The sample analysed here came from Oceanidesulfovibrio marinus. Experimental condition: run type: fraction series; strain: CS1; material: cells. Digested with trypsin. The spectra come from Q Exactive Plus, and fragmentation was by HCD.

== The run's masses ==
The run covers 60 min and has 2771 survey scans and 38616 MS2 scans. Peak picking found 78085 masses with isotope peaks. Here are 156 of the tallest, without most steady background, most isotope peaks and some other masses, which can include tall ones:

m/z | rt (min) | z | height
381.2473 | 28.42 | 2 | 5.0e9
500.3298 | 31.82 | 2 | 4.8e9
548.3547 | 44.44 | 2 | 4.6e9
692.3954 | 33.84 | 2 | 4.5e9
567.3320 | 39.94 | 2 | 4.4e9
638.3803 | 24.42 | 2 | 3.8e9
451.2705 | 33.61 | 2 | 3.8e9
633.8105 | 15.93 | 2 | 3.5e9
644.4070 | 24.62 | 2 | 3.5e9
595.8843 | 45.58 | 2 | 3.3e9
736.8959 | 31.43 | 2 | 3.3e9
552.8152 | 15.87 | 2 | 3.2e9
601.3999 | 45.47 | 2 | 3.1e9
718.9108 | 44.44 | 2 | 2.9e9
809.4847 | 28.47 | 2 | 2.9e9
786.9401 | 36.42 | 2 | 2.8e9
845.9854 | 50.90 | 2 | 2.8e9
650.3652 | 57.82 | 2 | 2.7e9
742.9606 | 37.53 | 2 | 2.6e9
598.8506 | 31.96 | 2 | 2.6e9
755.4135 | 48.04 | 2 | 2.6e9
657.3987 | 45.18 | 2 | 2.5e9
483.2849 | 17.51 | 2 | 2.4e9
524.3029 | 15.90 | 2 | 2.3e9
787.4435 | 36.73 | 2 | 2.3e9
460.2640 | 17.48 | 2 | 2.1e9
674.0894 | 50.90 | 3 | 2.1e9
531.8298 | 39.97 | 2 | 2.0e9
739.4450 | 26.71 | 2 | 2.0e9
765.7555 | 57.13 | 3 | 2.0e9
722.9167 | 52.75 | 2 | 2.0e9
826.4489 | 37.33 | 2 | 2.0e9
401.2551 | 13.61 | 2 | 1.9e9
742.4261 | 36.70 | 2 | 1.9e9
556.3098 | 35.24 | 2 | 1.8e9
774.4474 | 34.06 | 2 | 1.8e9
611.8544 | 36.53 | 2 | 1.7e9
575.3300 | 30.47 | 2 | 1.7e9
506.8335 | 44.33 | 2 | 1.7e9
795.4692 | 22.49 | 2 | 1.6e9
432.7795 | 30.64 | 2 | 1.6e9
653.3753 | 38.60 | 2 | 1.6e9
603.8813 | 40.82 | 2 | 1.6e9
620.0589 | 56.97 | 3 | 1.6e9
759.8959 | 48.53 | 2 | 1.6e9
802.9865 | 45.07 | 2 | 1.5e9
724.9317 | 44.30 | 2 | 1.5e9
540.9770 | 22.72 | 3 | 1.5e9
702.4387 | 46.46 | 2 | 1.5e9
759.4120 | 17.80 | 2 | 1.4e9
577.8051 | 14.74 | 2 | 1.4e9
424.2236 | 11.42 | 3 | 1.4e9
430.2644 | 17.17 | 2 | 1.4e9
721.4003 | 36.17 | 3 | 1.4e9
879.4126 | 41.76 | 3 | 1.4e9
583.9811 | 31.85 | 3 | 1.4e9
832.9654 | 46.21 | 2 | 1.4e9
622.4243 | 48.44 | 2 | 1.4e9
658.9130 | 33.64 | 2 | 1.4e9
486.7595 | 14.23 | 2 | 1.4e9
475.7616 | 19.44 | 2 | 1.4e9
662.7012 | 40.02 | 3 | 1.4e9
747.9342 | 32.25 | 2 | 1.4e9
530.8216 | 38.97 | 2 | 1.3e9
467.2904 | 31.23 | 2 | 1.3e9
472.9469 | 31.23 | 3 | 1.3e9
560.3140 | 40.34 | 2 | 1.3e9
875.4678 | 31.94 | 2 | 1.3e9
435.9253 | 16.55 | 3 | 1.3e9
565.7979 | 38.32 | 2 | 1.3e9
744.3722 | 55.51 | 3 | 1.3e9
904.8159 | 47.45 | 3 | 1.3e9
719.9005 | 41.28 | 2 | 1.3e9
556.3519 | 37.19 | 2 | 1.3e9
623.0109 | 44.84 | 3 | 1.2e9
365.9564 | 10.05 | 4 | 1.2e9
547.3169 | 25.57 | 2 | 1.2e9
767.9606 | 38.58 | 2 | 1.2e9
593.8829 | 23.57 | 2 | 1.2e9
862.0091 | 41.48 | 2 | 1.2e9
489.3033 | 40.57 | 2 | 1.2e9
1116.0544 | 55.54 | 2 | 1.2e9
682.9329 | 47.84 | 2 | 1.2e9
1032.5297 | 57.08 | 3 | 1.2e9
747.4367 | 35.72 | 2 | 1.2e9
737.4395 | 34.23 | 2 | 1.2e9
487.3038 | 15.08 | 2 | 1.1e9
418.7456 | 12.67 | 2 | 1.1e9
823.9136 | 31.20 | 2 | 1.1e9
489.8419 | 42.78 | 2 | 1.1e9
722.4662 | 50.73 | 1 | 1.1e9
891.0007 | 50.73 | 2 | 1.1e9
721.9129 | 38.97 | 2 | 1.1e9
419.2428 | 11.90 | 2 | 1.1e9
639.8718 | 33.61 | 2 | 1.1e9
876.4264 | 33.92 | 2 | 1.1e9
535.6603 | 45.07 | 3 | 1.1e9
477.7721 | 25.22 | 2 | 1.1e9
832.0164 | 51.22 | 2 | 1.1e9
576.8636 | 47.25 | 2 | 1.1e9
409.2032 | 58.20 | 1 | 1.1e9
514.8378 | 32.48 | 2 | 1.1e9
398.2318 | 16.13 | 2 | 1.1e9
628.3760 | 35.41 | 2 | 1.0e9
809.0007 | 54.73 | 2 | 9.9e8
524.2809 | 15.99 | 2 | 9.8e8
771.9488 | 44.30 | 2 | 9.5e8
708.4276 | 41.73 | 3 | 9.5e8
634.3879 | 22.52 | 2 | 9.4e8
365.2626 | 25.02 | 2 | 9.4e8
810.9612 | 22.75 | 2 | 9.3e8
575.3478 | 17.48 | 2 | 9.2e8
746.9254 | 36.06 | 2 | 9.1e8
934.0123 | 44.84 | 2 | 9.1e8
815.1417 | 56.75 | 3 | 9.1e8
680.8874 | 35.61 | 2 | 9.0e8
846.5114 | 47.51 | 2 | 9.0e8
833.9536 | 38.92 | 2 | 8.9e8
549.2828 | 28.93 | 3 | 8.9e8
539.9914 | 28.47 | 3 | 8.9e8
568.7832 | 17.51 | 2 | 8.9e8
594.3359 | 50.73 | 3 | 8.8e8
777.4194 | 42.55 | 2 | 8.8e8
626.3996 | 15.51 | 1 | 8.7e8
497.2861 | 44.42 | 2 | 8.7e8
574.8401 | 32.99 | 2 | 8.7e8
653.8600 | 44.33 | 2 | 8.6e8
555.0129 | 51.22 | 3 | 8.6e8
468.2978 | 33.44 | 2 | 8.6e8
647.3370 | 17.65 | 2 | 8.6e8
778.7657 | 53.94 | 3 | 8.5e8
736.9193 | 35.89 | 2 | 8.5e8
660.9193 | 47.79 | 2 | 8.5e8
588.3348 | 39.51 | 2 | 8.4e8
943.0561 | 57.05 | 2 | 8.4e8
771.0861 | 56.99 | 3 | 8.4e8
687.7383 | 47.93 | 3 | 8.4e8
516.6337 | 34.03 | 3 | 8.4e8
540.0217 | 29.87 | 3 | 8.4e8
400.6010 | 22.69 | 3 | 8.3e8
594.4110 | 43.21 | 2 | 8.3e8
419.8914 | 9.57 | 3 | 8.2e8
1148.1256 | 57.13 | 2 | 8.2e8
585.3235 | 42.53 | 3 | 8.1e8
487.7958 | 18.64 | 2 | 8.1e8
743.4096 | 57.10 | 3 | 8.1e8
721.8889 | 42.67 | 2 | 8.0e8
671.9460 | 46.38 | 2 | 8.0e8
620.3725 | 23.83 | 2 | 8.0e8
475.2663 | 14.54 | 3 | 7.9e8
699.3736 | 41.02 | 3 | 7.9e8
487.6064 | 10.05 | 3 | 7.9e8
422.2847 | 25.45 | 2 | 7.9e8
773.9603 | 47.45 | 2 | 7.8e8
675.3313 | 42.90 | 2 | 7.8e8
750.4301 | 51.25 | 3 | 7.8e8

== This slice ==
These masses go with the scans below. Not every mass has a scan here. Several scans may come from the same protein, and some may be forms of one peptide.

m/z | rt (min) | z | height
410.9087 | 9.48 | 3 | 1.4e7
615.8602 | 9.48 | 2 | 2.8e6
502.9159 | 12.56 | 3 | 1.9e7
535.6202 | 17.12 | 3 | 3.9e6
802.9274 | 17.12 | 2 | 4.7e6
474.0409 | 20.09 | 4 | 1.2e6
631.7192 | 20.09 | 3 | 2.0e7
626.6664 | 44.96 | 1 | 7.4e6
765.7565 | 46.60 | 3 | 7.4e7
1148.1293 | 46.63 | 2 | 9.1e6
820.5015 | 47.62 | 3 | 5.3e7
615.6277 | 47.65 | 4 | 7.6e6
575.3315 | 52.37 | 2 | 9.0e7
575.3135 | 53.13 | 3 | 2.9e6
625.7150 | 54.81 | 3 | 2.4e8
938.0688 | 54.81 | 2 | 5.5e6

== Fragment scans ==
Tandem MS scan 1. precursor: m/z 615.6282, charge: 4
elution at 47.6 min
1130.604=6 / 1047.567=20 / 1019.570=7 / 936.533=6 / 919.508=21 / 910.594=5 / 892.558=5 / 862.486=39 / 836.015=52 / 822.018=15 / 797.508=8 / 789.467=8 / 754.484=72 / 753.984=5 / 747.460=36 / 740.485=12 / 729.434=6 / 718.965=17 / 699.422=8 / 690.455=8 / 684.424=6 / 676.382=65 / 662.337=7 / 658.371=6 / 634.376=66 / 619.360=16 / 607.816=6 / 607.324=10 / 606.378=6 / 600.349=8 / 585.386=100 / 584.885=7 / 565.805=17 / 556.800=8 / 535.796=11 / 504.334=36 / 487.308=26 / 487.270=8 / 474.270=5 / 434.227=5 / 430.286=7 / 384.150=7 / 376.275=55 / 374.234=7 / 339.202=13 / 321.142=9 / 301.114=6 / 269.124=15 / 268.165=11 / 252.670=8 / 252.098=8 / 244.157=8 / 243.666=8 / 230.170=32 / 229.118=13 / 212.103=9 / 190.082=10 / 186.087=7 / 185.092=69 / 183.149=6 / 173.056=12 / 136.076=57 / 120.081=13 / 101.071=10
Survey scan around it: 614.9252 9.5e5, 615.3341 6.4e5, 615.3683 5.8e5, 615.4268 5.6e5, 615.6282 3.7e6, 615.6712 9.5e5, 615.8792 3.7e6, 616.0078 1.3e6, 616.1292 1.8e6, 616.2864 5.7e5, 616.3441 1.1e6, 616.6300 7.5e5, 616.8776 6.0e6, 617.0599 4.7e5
Fragment assignments: 376.275 is y1 +K(+229.16), 504.334 is y2 +Q, 252.670 is y2++, 619.360 is y3 +D, 676.382 is y4 +G, 789.467 is y5 +L, 487.270 is b2 +(+229.16)-QE, 600.349 is b3 +I, 699.422 is b4 +V, 585.386 is b6++ +IK(+229.16), 690.455 is b8++ +PL, 718.965 is b9++ +G, 754.484 is b10++ +A, 836.015 is b11++ +Y, 892.558 is b12++ +L, 487.308 is y2-NH3, 244.157 is y2-NH3++, 658.371 is y4-H2O, 173.056 is int GD, 268.165 is int PLG, 301.114 is int GDQ, 339.202 is int PLGA, 101.071 is imm Q, 136.076 is imm Y, 230.170 is tag ion
Possible sequences: {"(+229.16)-QEIVIK(+229.16)PLGAYLGDQK(+229.16)": "99%"}

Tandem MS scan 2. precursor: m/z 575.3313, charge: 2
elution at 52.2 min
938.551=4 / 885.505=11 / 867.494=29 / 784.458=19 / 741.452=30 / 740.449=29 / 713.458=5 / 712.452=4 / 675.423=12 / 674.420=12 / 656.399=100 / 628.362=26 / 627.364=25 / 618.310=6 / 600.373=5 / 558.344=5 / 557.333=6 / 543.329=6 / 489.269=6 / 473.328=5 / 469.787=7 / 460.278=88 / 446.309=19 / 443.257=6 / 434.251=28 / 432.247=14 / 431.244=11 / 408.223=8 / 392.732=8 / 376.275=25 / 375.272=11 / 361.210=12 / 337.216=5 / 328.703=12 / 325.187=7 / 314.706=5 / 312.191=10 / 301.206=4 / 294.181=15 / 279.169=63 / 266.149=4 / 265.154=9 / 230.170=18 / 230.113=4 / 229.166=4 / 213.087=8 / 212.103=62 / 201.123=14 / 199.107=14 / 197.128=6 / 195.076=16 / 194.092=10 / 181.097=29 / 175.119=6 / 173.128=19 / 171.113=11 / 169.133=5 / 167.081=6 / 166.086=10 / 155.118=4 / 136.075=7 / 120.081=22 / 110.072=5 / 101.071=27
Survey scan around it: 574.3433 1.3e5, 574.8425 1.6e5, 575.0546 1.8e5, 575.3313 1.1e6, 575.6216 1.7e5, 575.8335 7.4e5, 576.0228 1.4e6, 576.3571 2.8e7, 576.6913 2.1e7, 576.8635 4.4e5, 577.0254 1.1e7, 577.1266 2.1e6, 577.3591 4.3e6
Fragment assignments: 166.086 is y1 +F, 265.154 is y2 +V, 361.210 is b1 +(+229.16)-M, 460.278 is b2 +V, 557.333 is b3 +P, 656.399 is b4 +V, 784.458 is b5 +Q, 885.505 is b6 +T, 867.494 is b6-H2O, 325.187 is int PVQ, 101.071 is imm Q, 120.081 is imm F, 230.170 is tag ion
Possible sequences: {"(+229.16)-MVPVQTVF": "99%"}

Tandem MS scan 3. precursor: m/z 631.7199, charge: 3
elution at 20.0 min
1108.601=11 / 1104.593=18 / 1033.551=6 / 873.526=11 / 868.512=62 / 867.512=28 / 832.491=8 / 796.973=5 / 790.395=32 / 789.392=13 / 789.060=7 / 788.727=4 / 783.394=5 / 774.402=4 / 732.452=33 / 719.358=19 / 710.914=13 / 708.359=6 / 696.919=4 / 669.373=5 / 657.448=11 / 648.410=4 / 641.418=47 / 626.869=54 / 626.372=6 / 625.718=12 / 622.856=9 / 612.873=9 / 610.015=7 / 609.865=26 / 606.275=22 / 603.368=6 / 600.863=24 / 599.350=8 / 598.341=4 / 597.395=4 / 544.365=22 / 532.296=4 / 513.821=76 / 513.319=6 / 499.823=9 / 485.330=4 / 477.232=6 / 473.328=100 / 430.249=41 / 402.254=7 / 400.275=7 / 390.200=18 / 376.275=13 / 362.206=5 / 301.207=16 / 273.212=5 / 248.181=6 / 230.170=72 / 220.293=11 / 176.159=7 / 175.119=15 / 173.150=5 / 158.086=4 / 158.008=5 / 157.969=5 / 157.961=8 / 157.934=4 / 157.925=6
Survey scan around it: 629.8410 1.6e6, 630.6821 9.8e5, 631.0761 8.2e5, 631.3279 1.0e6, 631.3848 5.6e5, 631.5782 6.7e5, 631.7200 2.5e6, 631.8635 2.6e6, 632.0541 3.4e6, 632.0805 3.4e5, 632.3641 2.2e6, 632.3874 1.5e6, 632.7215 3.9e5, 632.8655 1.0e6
Fragment assignments: 376.275 is y1 +K(+229.16), 473.328 is y2 +P, 544.365 is y3 +A, 641.418 is y4 +P, 867.512 is y6 +PE, 648.410 is y8++ +AK(+229.16), 732.452 is y10++ +PA, 796.973 is y11++ +E, 301.207 is b1 +(+229.16)-A, 430.249 is b2 +E, 598.341 is b4 +PA, 669.373 is b5 +A, 513.821 is b6++ +K(+229.16), 626.869 is b8++ +PE, 710.914 is b10++ +PA, 273.212 is a1, 402.254 is a2, 625.718 is p-H2O+++, 597.395 is int PAAK(+229.16), 230.170 is tag ion
Possible sequences: {"(+229.16)-AEPAAK(+229.16)PEPAPK(+229.16)": "99%"}

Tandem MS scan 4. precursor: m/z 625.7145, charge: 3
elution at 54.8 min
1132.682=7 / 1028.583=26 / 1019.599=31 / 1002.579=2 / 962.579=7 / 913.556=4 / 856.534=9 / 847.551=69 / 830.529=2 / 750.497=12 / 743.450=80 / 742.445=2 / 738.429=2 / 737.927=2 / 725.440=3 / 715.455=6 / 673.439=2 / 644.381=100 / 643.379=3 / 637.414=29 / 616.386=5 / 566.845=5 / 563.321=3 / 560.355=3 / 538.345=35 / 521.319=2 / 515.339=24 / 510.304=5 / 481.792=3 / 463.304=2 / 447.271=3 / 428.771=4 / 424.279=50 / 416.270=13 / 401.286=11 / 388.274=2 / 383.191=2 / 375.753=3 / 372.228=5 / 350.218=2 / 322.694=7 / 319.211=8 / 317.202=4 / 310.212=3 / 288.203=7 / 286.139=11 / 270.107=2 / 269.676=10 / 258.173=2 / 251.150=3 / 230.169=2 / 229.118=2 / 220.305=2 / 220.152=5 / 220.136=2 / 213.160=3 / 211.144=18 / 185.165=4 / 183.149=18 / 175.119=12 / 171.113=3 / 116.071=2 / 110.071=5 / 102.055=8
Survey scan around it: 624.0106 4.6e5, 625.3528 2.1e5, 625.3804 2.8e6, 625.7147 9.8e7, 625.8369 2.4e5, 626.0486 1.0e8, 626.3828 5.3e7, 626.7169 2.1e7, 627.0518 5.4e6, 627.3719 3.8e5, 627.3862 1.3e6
Fragment assignments: 175.119 is y1 +R, 288.203 is y2 +I, 401.286 is y3 +L, 538.345 is y4 +H, 269.676 is y4++, 637.414 is y5 +V, 319.211 is y5++, 750.497 is y6 +L, 375.753 is y6++, 847.551 is y7 +P, 424.279 is y7++, 962.579 is y8 +D, 481.792 is y8++, 1019.599 is y9 +G, 510.304 is y9++, 1132.682 is y10 +I, 566.845 is y10++, 317.202 is b1 +(+229.16)-S, 416.270 is b2 +V, 515.339 is b3 +V, 644.381 is b4 +E, 743.450 is b5 +V, 856.534 is b6 +I, 913.556 is b7 +G, 1028.583 is b8 +D, 737.927 is b12++, 521.319 is y4-NH3, 830.529 is y7-NH3, 1002.579 is y9-NH3, 725.440 is b5-H2O, 388.274 is a2, 616.386 is a4, 715.455 is a5, 171.113 is int IG, 183.149 is int PL-CO, 185.165 is int VI-CO, 211.144 is int PL, 213.160 is int VI, 229.118 is int VE, 251.150 is int HL, 270.107 is int GDP, 286.139 is int IGD, 310.212 is int PLV, 350.218 is int LVH, 383.191 is int IGDP, 447.271 is int PLVH, 463.304 is int LVHL, 560.355 is int PLVHL, 673.439 is int PLVHLI, 102.055 is imm E, 110.071 is imm H, 230.169 is tag ion, 738.429 is b12++ isotope
Possible sequences: {"(+229.16)-SVVEVIGDPLVHLIR": "99%"}

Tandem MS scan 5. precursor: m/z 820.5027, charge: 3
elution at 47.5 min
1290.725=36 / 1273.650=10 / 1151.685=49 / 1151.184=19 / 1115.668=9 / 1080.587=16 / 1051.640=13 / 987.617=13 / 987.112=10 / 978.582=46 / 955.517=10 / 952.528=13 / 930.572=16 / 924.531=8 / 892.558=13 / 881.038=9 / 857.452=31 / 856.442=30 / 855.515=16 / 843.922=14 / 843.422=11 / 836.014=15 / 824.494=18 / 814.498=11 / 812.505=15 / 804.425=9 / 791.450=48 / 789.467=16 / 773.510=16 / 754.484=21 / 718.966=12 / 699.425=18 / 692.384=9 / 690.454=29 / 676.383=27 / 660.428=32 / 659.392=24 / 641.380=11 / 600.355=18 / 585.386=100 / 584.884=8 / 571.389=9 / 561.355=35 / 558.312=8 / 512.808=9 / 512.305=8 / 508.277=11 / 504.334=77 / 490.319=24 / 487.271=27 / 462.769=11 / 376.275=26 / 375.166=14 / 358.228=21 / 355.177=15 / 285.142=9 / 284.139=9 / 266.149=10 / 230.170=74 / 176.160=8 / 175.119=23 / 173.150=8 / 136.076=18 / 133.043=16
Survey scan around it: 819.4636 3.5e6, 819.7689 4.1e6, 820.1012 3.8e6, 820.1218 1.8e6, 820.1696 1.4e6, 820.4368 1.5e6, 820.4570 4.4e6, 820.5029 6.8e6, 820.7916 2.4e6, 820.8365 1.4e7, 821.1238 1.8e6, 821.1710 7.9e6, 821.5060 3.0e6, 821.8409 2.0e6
Same neutral mass as scan 1, at another charge and at about the same time. Recurring here: scan 1's b9++, b10++, b11++, b12++, y1, y2, y4 and y5.
Fragment assignments: 376.275 is y1 +K(+229.16), 504.334 is y2 +Q, 676.383 is y4 +GD, 789.467 is y5 +L, 952.528 is y6 +Y, 1080.587 is y8 +GA, 1290.725 is y10 +PL, 824.494 is y11++ +K(+229.16), 881.038 is y12++ +I, 930.572 is y13++ +V, 987.112 is y14++ +I, 1051.640 is y15++ +E, 358.228 is b1 +(+229.16)-Q, 487.271 is b2 +E, 600.355 is b3 +I, 699.425 is b4 +V, 812.505 is b5 +I, 585.386 is b6++ +K(+229.16), 690.454 is b8++ +PL, 718.966 is b9++ +G, 754.484 is b10++ +A, 836.014 is b11++ +Y, 892.558 is b12++ +L, 978.582 is b14++ +GD, 814.498 is p-H2O+++, 136.076 is imm Y, 230.170 is tag ion, 987.617 is y14++ isotope
Possible sequences: {"(+229.16)-QEIVIK(+229.16)PLGAYLGDQK(+229.16)": "99%"}

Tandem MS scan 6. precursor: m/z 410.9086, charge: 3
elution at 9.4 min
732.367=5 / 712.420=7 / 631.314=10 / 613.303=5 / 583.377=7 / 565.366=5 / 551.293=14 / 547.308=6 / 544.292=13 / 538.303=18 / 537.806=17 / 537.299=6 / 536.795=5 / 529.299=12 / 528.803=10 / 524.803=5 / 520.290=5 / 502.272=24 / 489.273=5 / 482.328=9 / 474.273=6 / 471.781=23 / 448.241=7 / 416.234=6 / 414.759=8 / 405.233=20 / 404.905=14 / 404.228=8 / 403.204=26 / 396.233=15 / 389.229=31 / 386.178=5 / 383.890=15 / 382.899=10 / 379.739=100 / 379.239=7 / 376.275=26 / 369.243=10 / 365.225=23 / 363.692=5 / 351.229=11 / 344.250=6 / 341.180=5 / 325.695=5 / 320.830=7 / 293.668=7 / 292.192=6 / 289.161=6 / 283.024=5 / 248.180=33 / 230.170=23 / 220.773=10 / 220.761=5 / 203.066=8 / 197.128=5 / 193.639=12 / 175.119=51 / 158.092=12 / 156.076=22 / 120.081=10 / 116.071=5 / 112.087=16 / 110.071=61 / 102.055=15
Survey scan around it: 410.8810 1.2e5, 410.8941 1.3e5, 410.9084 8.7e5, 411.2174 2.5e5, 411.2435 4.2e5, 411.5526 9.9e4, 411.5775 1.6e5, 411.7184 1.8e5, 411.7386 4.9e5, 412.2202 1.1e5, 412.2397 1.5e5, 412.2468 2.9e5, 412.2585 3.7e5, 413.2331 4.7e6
Fragment assignments: 175.119 is y1 +R, 289.161 is y2 +N, 403.204 is y3 +N, 502.272 is y4 +V, 631.314 is y5 +E, 732.367 is y6 +T, 193.639 is b1++ +(+229.16)-R, 365.225 is b4++ +LTE, 414.759 is b5++ +V, 471.781 is b6++ +N, 528.803 is b7++ +N, 158.092 is y1-NH3, 386.178 is y3-NH3, 613.303 is y5-H2O, 482.328 is b2-NH3, 583.377 is b3-NH3, 292.192 is b3-NH3++, 712.420 is b4-NH3, 520.290 is b7-NH3++, 404.905 is p-H2O+++, 405.233 is p-NH3+++, 102.055 is imm E, 112.087 is imm R-NH3, 230.170 is tag ion
Possible sequences: {"(+229.16)-RLTEVNNR": "99%"}

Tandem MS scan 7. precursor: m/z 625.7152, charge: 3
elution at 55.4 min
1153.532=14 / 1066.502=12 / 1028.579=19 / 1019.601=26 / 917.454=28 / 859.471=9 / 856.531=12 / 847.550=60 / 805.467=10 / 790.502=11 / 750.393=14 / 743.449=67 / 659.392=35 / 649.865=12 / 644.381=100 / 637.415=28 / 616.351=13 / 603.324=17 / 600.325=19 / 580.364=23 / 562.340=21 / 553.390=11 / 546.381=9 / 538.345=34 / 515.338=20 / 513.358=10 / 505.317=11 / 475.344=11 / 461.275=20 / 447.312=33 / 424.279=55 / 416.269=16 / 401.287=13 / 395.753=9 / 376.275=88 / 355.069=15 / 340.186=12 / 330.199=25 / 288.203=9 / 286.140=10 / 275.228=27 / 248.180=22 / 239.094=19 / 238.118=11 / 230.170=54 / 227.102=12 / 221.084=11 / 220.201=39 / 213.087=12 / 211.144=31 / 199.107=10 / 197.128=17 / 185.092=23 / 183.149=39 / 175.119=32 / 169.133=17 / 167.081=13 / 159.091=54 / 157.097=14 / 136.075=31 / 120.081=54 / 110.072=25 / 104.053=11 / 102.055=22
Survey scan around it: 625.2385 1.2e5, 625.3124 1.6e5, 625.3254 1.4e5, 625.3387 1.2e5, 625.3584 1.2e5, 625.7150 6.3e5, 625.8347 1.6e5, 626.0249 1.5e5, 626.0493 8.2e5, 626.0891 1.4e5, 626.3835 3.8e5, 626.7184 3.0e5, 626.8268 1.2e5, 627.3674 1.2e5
The same precursor as scan 4. Recurring here: that scan's y1, y2, y3, y4, y5, y7, y7++ and y9.
Fragment assignments: 175.119 is y1 +R, 288.203 is y2 +I, 401.287 is y3 +L, 538.345 is y4 +H, 637.415 is y5 +V, 847.550 is y7 +PL, 424.279 is y7++, 1019.601 is y9 +GD, 416.269 is b2 +(+229.16)-SV, 515.338 is b3 +V, 644.381 is b4 +E, 743.449 is b5 +V, 856.531 is b6 +I, 1028.579 is b8 +GD, 286.140 is int IGD, 102.055 is imm E, 110.072 is imm H, 230.170 is tag ion
Possible sequences: {"(+229.16)-SVVEVIGDPLVHLIR": "99%"}

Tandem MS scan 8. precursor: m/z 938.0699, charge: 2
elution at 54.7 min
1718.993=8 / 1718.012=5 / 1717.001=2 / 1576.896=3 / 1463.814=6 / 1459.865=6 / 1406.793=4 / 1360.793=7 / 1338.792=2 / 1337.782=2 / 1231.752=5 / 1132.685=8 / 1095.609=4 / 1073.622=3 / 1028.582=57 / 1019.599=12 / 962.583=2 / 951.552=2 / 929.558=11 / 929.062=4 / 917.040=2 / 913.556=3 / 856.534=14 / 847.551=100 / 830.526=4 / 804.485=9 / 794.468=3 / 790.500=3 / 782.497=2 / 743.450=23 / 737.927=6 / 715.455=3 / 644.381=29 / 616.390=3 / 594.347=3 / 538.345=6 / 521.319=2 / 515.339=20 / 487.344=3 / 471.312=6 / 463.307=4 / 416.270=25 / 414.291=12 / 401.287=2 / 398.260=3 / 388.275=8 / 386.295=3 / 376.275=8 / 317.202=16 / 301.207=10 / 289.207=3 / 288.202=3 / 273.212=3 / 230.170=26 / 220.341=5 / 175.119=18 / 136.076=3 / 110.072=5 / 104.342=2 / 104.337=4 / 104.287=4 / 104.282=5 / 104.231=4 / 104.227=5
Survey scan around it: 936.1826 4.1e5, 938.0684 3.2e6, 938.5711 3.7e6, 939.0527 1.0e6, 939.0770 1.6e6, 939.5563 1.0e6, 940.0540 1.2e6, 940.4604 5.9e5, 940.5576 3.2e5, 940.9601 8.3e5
Same neutral mass as scan 7, in a different charge state. The peaks in common include scan 7's b6, b8, y1, y2, y3, y4, y7 and y9.
Fragment assignments: 175.119 is y1 +R, 288.202 is y2 +I, 401.287 is y3 +L, 538.345 is y4 +H, 847.551 is y7 +PLV, 962.583 is y8 +D, 1019.599 is y9 +G, 1132.685 is y10 +I, 1231.752 is y11 +V, 1360.793 is y12 +E, 1459.865 is y13 +V, 317.202 is b1 +(+229.16)-S, 416.270 is b2 +V, 515.339 is b3 +V, 644.381 is b4 +E, 743.450 is b5 +V, 856.534 is b6 +I, 913.556 is b7 +G, 1028.582 is b8 +D, 1337.782 is b11 +PLV, 737.927 is b12++ +H, 794.468 is b13++ +L, 521.319 is y4-NH3, 830.526 is y7-NH3, 398.260 is b2-H2O, 289.207 is a1, 388.275 is a2, 487.344 is a3, 616.390 is a4, 715.455 is a5, 929.062 is p-H2O++, 929.558 is p-NH3++, 110.072 is imm H, 230.170 is tag ion, 1338.792 is b11 isotope
Possible sequences: {"(+229.16)-SVVEVIGDPLVHLIR": "99%"}

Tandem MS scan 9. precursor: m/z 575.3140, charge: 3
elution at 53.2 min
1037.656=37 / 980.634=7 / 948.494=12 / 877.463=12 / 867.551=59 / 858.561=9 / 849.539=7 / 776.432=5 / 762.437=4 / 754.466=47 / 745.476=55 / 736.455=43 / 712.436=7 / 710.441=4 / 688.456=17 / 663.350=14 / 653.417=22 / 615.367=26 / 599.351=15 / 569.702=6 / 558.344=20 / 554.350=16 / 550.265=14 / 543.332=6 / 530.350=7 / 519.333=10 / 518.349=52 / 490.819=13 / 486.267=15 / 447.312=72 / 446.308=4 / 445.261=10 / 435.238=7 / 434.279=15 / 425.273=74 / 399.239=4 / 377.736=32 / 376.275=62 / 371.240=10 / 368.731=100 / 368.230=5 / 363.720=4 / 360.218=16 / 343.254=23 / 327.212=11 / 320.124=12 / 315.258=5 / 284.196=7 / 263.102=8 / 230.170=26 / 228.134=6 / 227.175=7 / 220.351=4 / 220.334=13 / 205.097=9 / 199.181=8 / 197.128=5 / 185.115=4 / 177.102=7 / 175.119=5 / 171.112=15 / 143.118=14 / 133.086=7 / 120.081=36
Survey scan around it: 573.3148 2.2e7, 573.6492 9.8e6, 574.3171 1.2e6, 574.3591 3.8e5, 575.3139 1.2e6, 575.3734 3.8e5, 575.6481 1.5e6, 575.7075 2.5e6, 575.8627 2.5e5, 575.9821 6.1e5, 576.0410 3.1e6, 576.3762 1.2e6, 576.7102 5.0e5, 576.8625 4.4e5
Fragment assignments: 175.119 is y1 +R, 435.238 is y3 +IM(+15.99), 550.265 is y4 +D, 663.350 is y5 +L, 776.432 is y6 +L, 445.261 is b3 +(+229.16)-SAG, 558.344 is b4 +I, 615.367 is b5 +G, 762.437 is b6 +F, 877.463 is b7 +D, 948.494 is b8 +A, 371.240 is y3-CH4SO, 486.267 is y4-CH4SO, 599.351 is y5-CH4SO, 712.436 is y6-CH4SO, 530.350 is a4, 120.081 is imm F, 230.170 is tag ion
Possible sequences: {"(+229.16)-SAGIGFDALLDIM(+15.99)R": "90%"}

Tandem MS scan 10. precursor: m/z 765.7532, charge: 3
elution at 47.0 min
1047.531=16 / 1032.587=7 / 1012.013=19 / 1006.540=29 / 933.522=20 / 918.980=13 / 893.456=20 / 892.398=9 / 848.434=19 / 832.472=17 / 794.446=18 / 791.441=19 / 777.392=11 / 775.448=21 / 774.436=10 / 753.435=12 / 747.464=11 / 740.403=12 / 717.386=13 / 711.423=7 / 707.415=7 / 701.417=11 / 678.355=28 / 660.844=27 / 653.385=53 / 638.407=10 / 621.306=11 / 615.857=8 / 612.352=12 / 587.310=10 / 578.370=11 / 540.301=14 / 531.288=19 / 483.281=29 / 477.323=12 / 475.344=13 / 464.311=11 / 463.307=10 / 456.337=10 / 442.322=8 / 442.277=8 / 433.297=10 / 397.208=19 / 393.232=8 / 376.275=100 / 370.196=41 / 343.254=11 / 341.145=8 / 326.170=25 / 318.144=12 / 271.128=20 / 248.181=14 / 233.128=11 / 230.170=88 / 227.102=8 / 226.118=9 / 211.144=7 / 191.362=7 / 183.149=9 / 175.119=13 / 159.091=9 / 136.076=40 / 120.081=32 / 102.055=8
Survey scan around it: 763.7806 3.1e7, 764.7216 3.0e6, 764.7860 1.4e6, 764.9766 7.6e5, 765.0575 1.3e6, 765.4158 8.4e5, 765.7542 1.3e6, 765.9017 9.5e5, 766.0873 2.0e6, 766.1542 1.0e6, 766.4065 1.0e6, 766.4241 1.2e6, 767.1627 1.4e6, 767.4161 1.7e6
Fragment assignments: 376.275 is y1 +K(+229.16), 477.323 is y2 +T, 578.370 is y3 +T, 707.415 is y4 +E, 794.446 is y5 +S, 893.456 is b7, 1006.540 is b8 +I, 531.288 is y8-H2O++, 326.170 is int PLD, 397.208 is int PLDA, 102.055 is imm E, 136.076 is imm Y, 230.170 is tag ion
Possible sequences: {"(+229.16)-VGGDTYAIPLDAVSETTK(+229.16)": "90%"}

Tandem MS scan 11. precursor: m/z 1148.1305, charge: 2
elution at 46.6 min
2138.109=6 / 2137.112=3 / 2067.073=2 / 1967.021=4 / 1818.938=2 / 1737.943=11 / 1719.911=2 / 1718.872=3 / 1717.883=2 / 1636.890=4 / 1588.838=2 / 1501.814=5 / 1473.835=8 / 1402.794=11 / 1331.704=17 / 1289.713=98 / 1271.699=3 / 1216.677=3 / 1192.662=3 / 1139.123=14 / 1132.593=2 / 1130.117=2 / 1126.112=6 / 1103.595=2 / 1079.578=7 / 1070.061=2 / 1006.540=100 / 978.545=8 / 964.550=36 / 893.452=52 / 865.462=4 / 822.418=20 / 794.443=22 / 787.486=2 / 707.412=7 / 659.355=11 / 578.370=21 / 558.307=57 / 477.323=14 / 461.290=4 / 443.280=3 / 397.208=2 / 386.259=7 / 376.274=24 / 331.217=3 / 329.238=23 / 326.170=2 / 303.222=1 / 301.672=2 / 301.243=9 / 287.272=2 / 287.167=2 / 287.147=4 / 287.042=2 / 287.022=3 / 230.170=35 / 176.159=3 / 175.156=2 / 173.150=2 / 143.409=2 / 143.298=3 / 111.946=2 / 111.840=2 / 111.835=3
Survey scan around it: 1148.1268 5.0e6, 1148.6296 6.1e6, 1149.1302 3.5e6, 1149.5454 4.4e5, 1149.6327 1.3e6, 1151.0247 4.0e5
Same neutral mass as scan 10, in a different charge state and at about the same time. Recurring here: that scan's b7, b8, y1, y2, y3, y4 and y5.
Fragment assignments: 376.274 is y1 +K(+229.16), 477.323 is y2 +T, 578.370 is y3 +T, 707.412 is y4 +E, 794.443 is y5 +S, 964.550 is y7 +AV, 1079.578 is y8 +D, 1192.662 is y9 +L, 1289.713 is y10 +P, 1402.794 is y11 +I, 1473.835 is y12 +A, 1636.890 is y13 +Y, 1737.943 is y14 +T, 1967.021 is y17 +GGD, 329.238 is b1 +(+229.16)-V, 386.259 is b2 +G, 443.280 is b3 +G, 558.307 is b4 +D, 659.355 is b5 +T, 822.418 is b6 +Y, 893.452 is b7 +A, 1006.540 is b8 +I, 1103.595 is b9 +P, 1216.677 is b10 +L, 1331.704 is b11 +D, 1501.814 is b13 +AV, 1588.838 is b14 +S, 1717.883 is b15 +E, 1818.938 is b16 +T, 1271.699 is y10-H2O, 301.243 is a1, 865.462 is a7, 978.545 is a8, 1139.123 is p-H2O++, 326.170 is int PLD, 397.208 is int PLDA, 230.170 is tag ion, 1718.872 is b15 isotope
Possible sequences: {"(+229.16)-VGGDTYAIPLDAVSETTK(+229.16)": "99%"}

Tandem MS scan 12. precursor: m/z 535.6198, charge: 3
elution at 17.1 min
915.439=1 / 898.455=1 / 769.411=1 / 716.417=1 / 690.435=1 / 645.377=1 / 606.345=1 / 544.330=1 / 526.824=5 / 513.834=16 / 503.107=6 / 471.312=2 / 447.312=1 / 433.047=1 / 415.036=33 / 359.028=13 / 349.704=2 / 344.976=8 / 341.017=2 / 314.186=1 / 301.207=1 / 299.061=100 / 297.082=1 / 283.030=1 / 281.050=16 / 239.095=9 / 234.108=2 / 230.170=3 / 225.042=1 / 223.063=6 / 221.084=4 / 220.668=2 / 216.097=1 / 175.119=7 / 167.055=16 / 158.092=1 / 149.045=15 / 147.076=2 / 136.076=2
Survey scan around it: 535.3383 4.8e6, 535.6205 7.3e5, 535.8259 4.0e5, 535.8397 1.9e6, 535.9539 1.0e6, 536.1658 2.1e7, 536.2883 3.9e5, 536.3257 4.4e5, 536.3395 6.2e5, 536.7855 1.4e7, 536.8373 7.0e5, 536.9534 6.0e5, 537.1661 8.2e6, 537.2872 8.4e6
Fragment assignments: 147.076 is y1 +Q, 234.108 is y2 +S, 301.207 is b1 +(+229.16)-A, 544.330 is b4 +ATA, 645.377 is b5 +T, 716.417 is b6 +A, 216.097 is y2-H2O, 230.170 is tag ion
Possible sequences: {"(+229.16)-AATATAASQAAVQSQ": "90%"}

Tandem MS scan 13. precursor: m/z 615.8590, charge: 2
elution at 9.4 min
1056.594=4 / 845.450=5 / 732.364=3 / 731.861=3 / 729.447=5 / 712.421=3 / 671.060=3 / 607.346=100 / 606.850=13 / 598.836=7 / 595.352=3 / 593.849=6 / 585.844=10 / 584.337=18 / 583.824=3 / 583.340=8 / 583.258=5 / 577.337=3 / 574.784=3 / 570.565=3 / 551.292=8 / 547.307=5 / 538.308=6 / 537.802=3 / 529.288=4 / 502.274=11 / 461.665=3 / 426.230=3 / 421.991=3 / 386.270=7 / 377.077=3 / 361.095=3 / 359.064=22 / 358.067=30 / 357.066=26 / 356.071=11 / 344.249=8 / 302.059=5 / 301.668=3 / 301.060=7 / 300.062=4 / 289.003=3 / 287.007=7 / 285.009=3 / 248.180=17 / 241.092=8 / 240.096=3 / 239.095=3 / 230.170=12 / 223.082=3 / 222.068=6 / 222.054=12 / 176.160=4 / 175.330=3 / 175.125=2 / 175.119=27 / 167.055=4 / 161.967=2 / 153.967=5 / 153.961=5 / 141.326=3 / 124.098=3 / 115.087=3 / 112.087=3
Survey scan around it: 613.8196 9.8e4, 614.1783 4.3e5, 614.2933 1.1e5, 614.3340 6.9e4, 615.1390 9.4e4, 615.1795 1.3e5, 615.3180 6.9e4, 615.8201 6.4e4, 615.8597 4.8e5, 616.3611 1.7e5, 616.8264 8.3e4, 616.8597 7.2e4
The same neutral mass as scan 6, in a different charge state and at about the same time. Shared peaks include scan 6's y1, y4 and y6.
Fragment assignments: 175.119 is y1 +R, 502.274 is y4 +VNN, 732.364 is y6 +TE, 845.450 is y7 +L, 386.270 is b1 +(+229.16)-R, 729.447 is b4 +LTE, 1056.594 is b7 +VNN, 712.421 is b4-NH3, 606.850 is p-H2O++, 607.346 is p-NH3++, 112.087 is imm R-NH3, 230.170 is tag ion
Possible sequences: {"(+229.16)-RLTEVNNR": "90%"}

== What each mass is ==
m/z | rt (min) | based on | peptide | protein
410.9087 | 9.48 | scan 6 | (+229.16)-RLTEVNNR | Chemotaxis protein CheA (A0ABX6ND03)
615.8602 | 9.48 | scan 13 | (+229.16)-RLTEVNNR | Chemotaxis protein CheA (A0ABX6ND03)
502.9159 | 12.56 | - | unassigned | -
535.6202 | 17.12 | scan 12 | (+229.16)-AATATAASQAAVQSQ | Chemotaxis protein CheA (A0ABX6ND03)
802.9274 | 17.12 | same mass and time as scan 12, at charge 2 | (+229.16)-AATATAASQAAVQSQ | Chemotaxis protein CheA (A0ABX6ND03)
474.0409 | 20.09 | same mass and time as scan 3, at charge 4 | (+229.16)-AEPAAK(+229.16)PEPAPK(+229.16) | Chemotaxis protein CheA (A0ABX6ND03)
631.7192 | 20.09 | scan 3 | (+229.16)-AEPAAK(+229.16)PEPAPK(+229.16) | Chemotaxis protein CheA (A0ABX6ND03)
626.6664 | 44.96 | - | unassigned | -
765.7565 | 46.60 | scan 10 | (+229.16)-VGGDTYAIPLDAVSETTK(+229.16) | Chemotaxis protein CheA (A0ABX6ND03)
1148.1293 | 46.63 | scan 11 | (+229.16)-VGGDTYAIPLDAVSETTK(+229.16) | Chemotaxis protein CheA (A0ABX6ND03)
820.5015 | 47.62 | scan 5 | (+229.16)-QEIVIK(+229.16)PLGAYLGDQK(+229.16) | Chemotaxis protein CheA (A0ABX6ND03)
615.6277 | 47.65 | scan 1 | (+229.16)-QEIVIK(+229.16)PLGAYLGDQK(+229.16) | Chemotaxis protein CheA (A0ABX6ND03)
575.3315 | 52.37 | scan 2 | (+229.16)-MVPVQTVF | Chemotaxis protein CheA (A0ABX6ND03)
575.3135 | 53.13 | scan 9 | (+229.16)-SAGIGFDALLDIM(+15.99)R | Chemotaxis protein CheA (A0ABX6ND03)
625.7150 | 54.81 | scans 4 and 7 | (+229.16)-SVVEVIGDPLVHLIR | Chemotaxis protein CheA (A0ABX6ND03)
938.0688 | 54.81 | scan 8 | (+229.16)-SVVEVIGDPLVHLIR | Chemotaxis protein CheA (A0ABX6ND03)

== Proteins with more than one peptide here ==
- Scans 1, 2, 3, 4, 5, 6, 7, 8, 9, 10, 11, 12 and 13: 8 peptides of Chemotaxis protein CheA (E8L03_05850, A0ABX6ND03). These scans cover residues 446-459, 526-537, 573-587, 666-673, 705-719, 862-879, 884-891 and 945-960 of its 991 residues.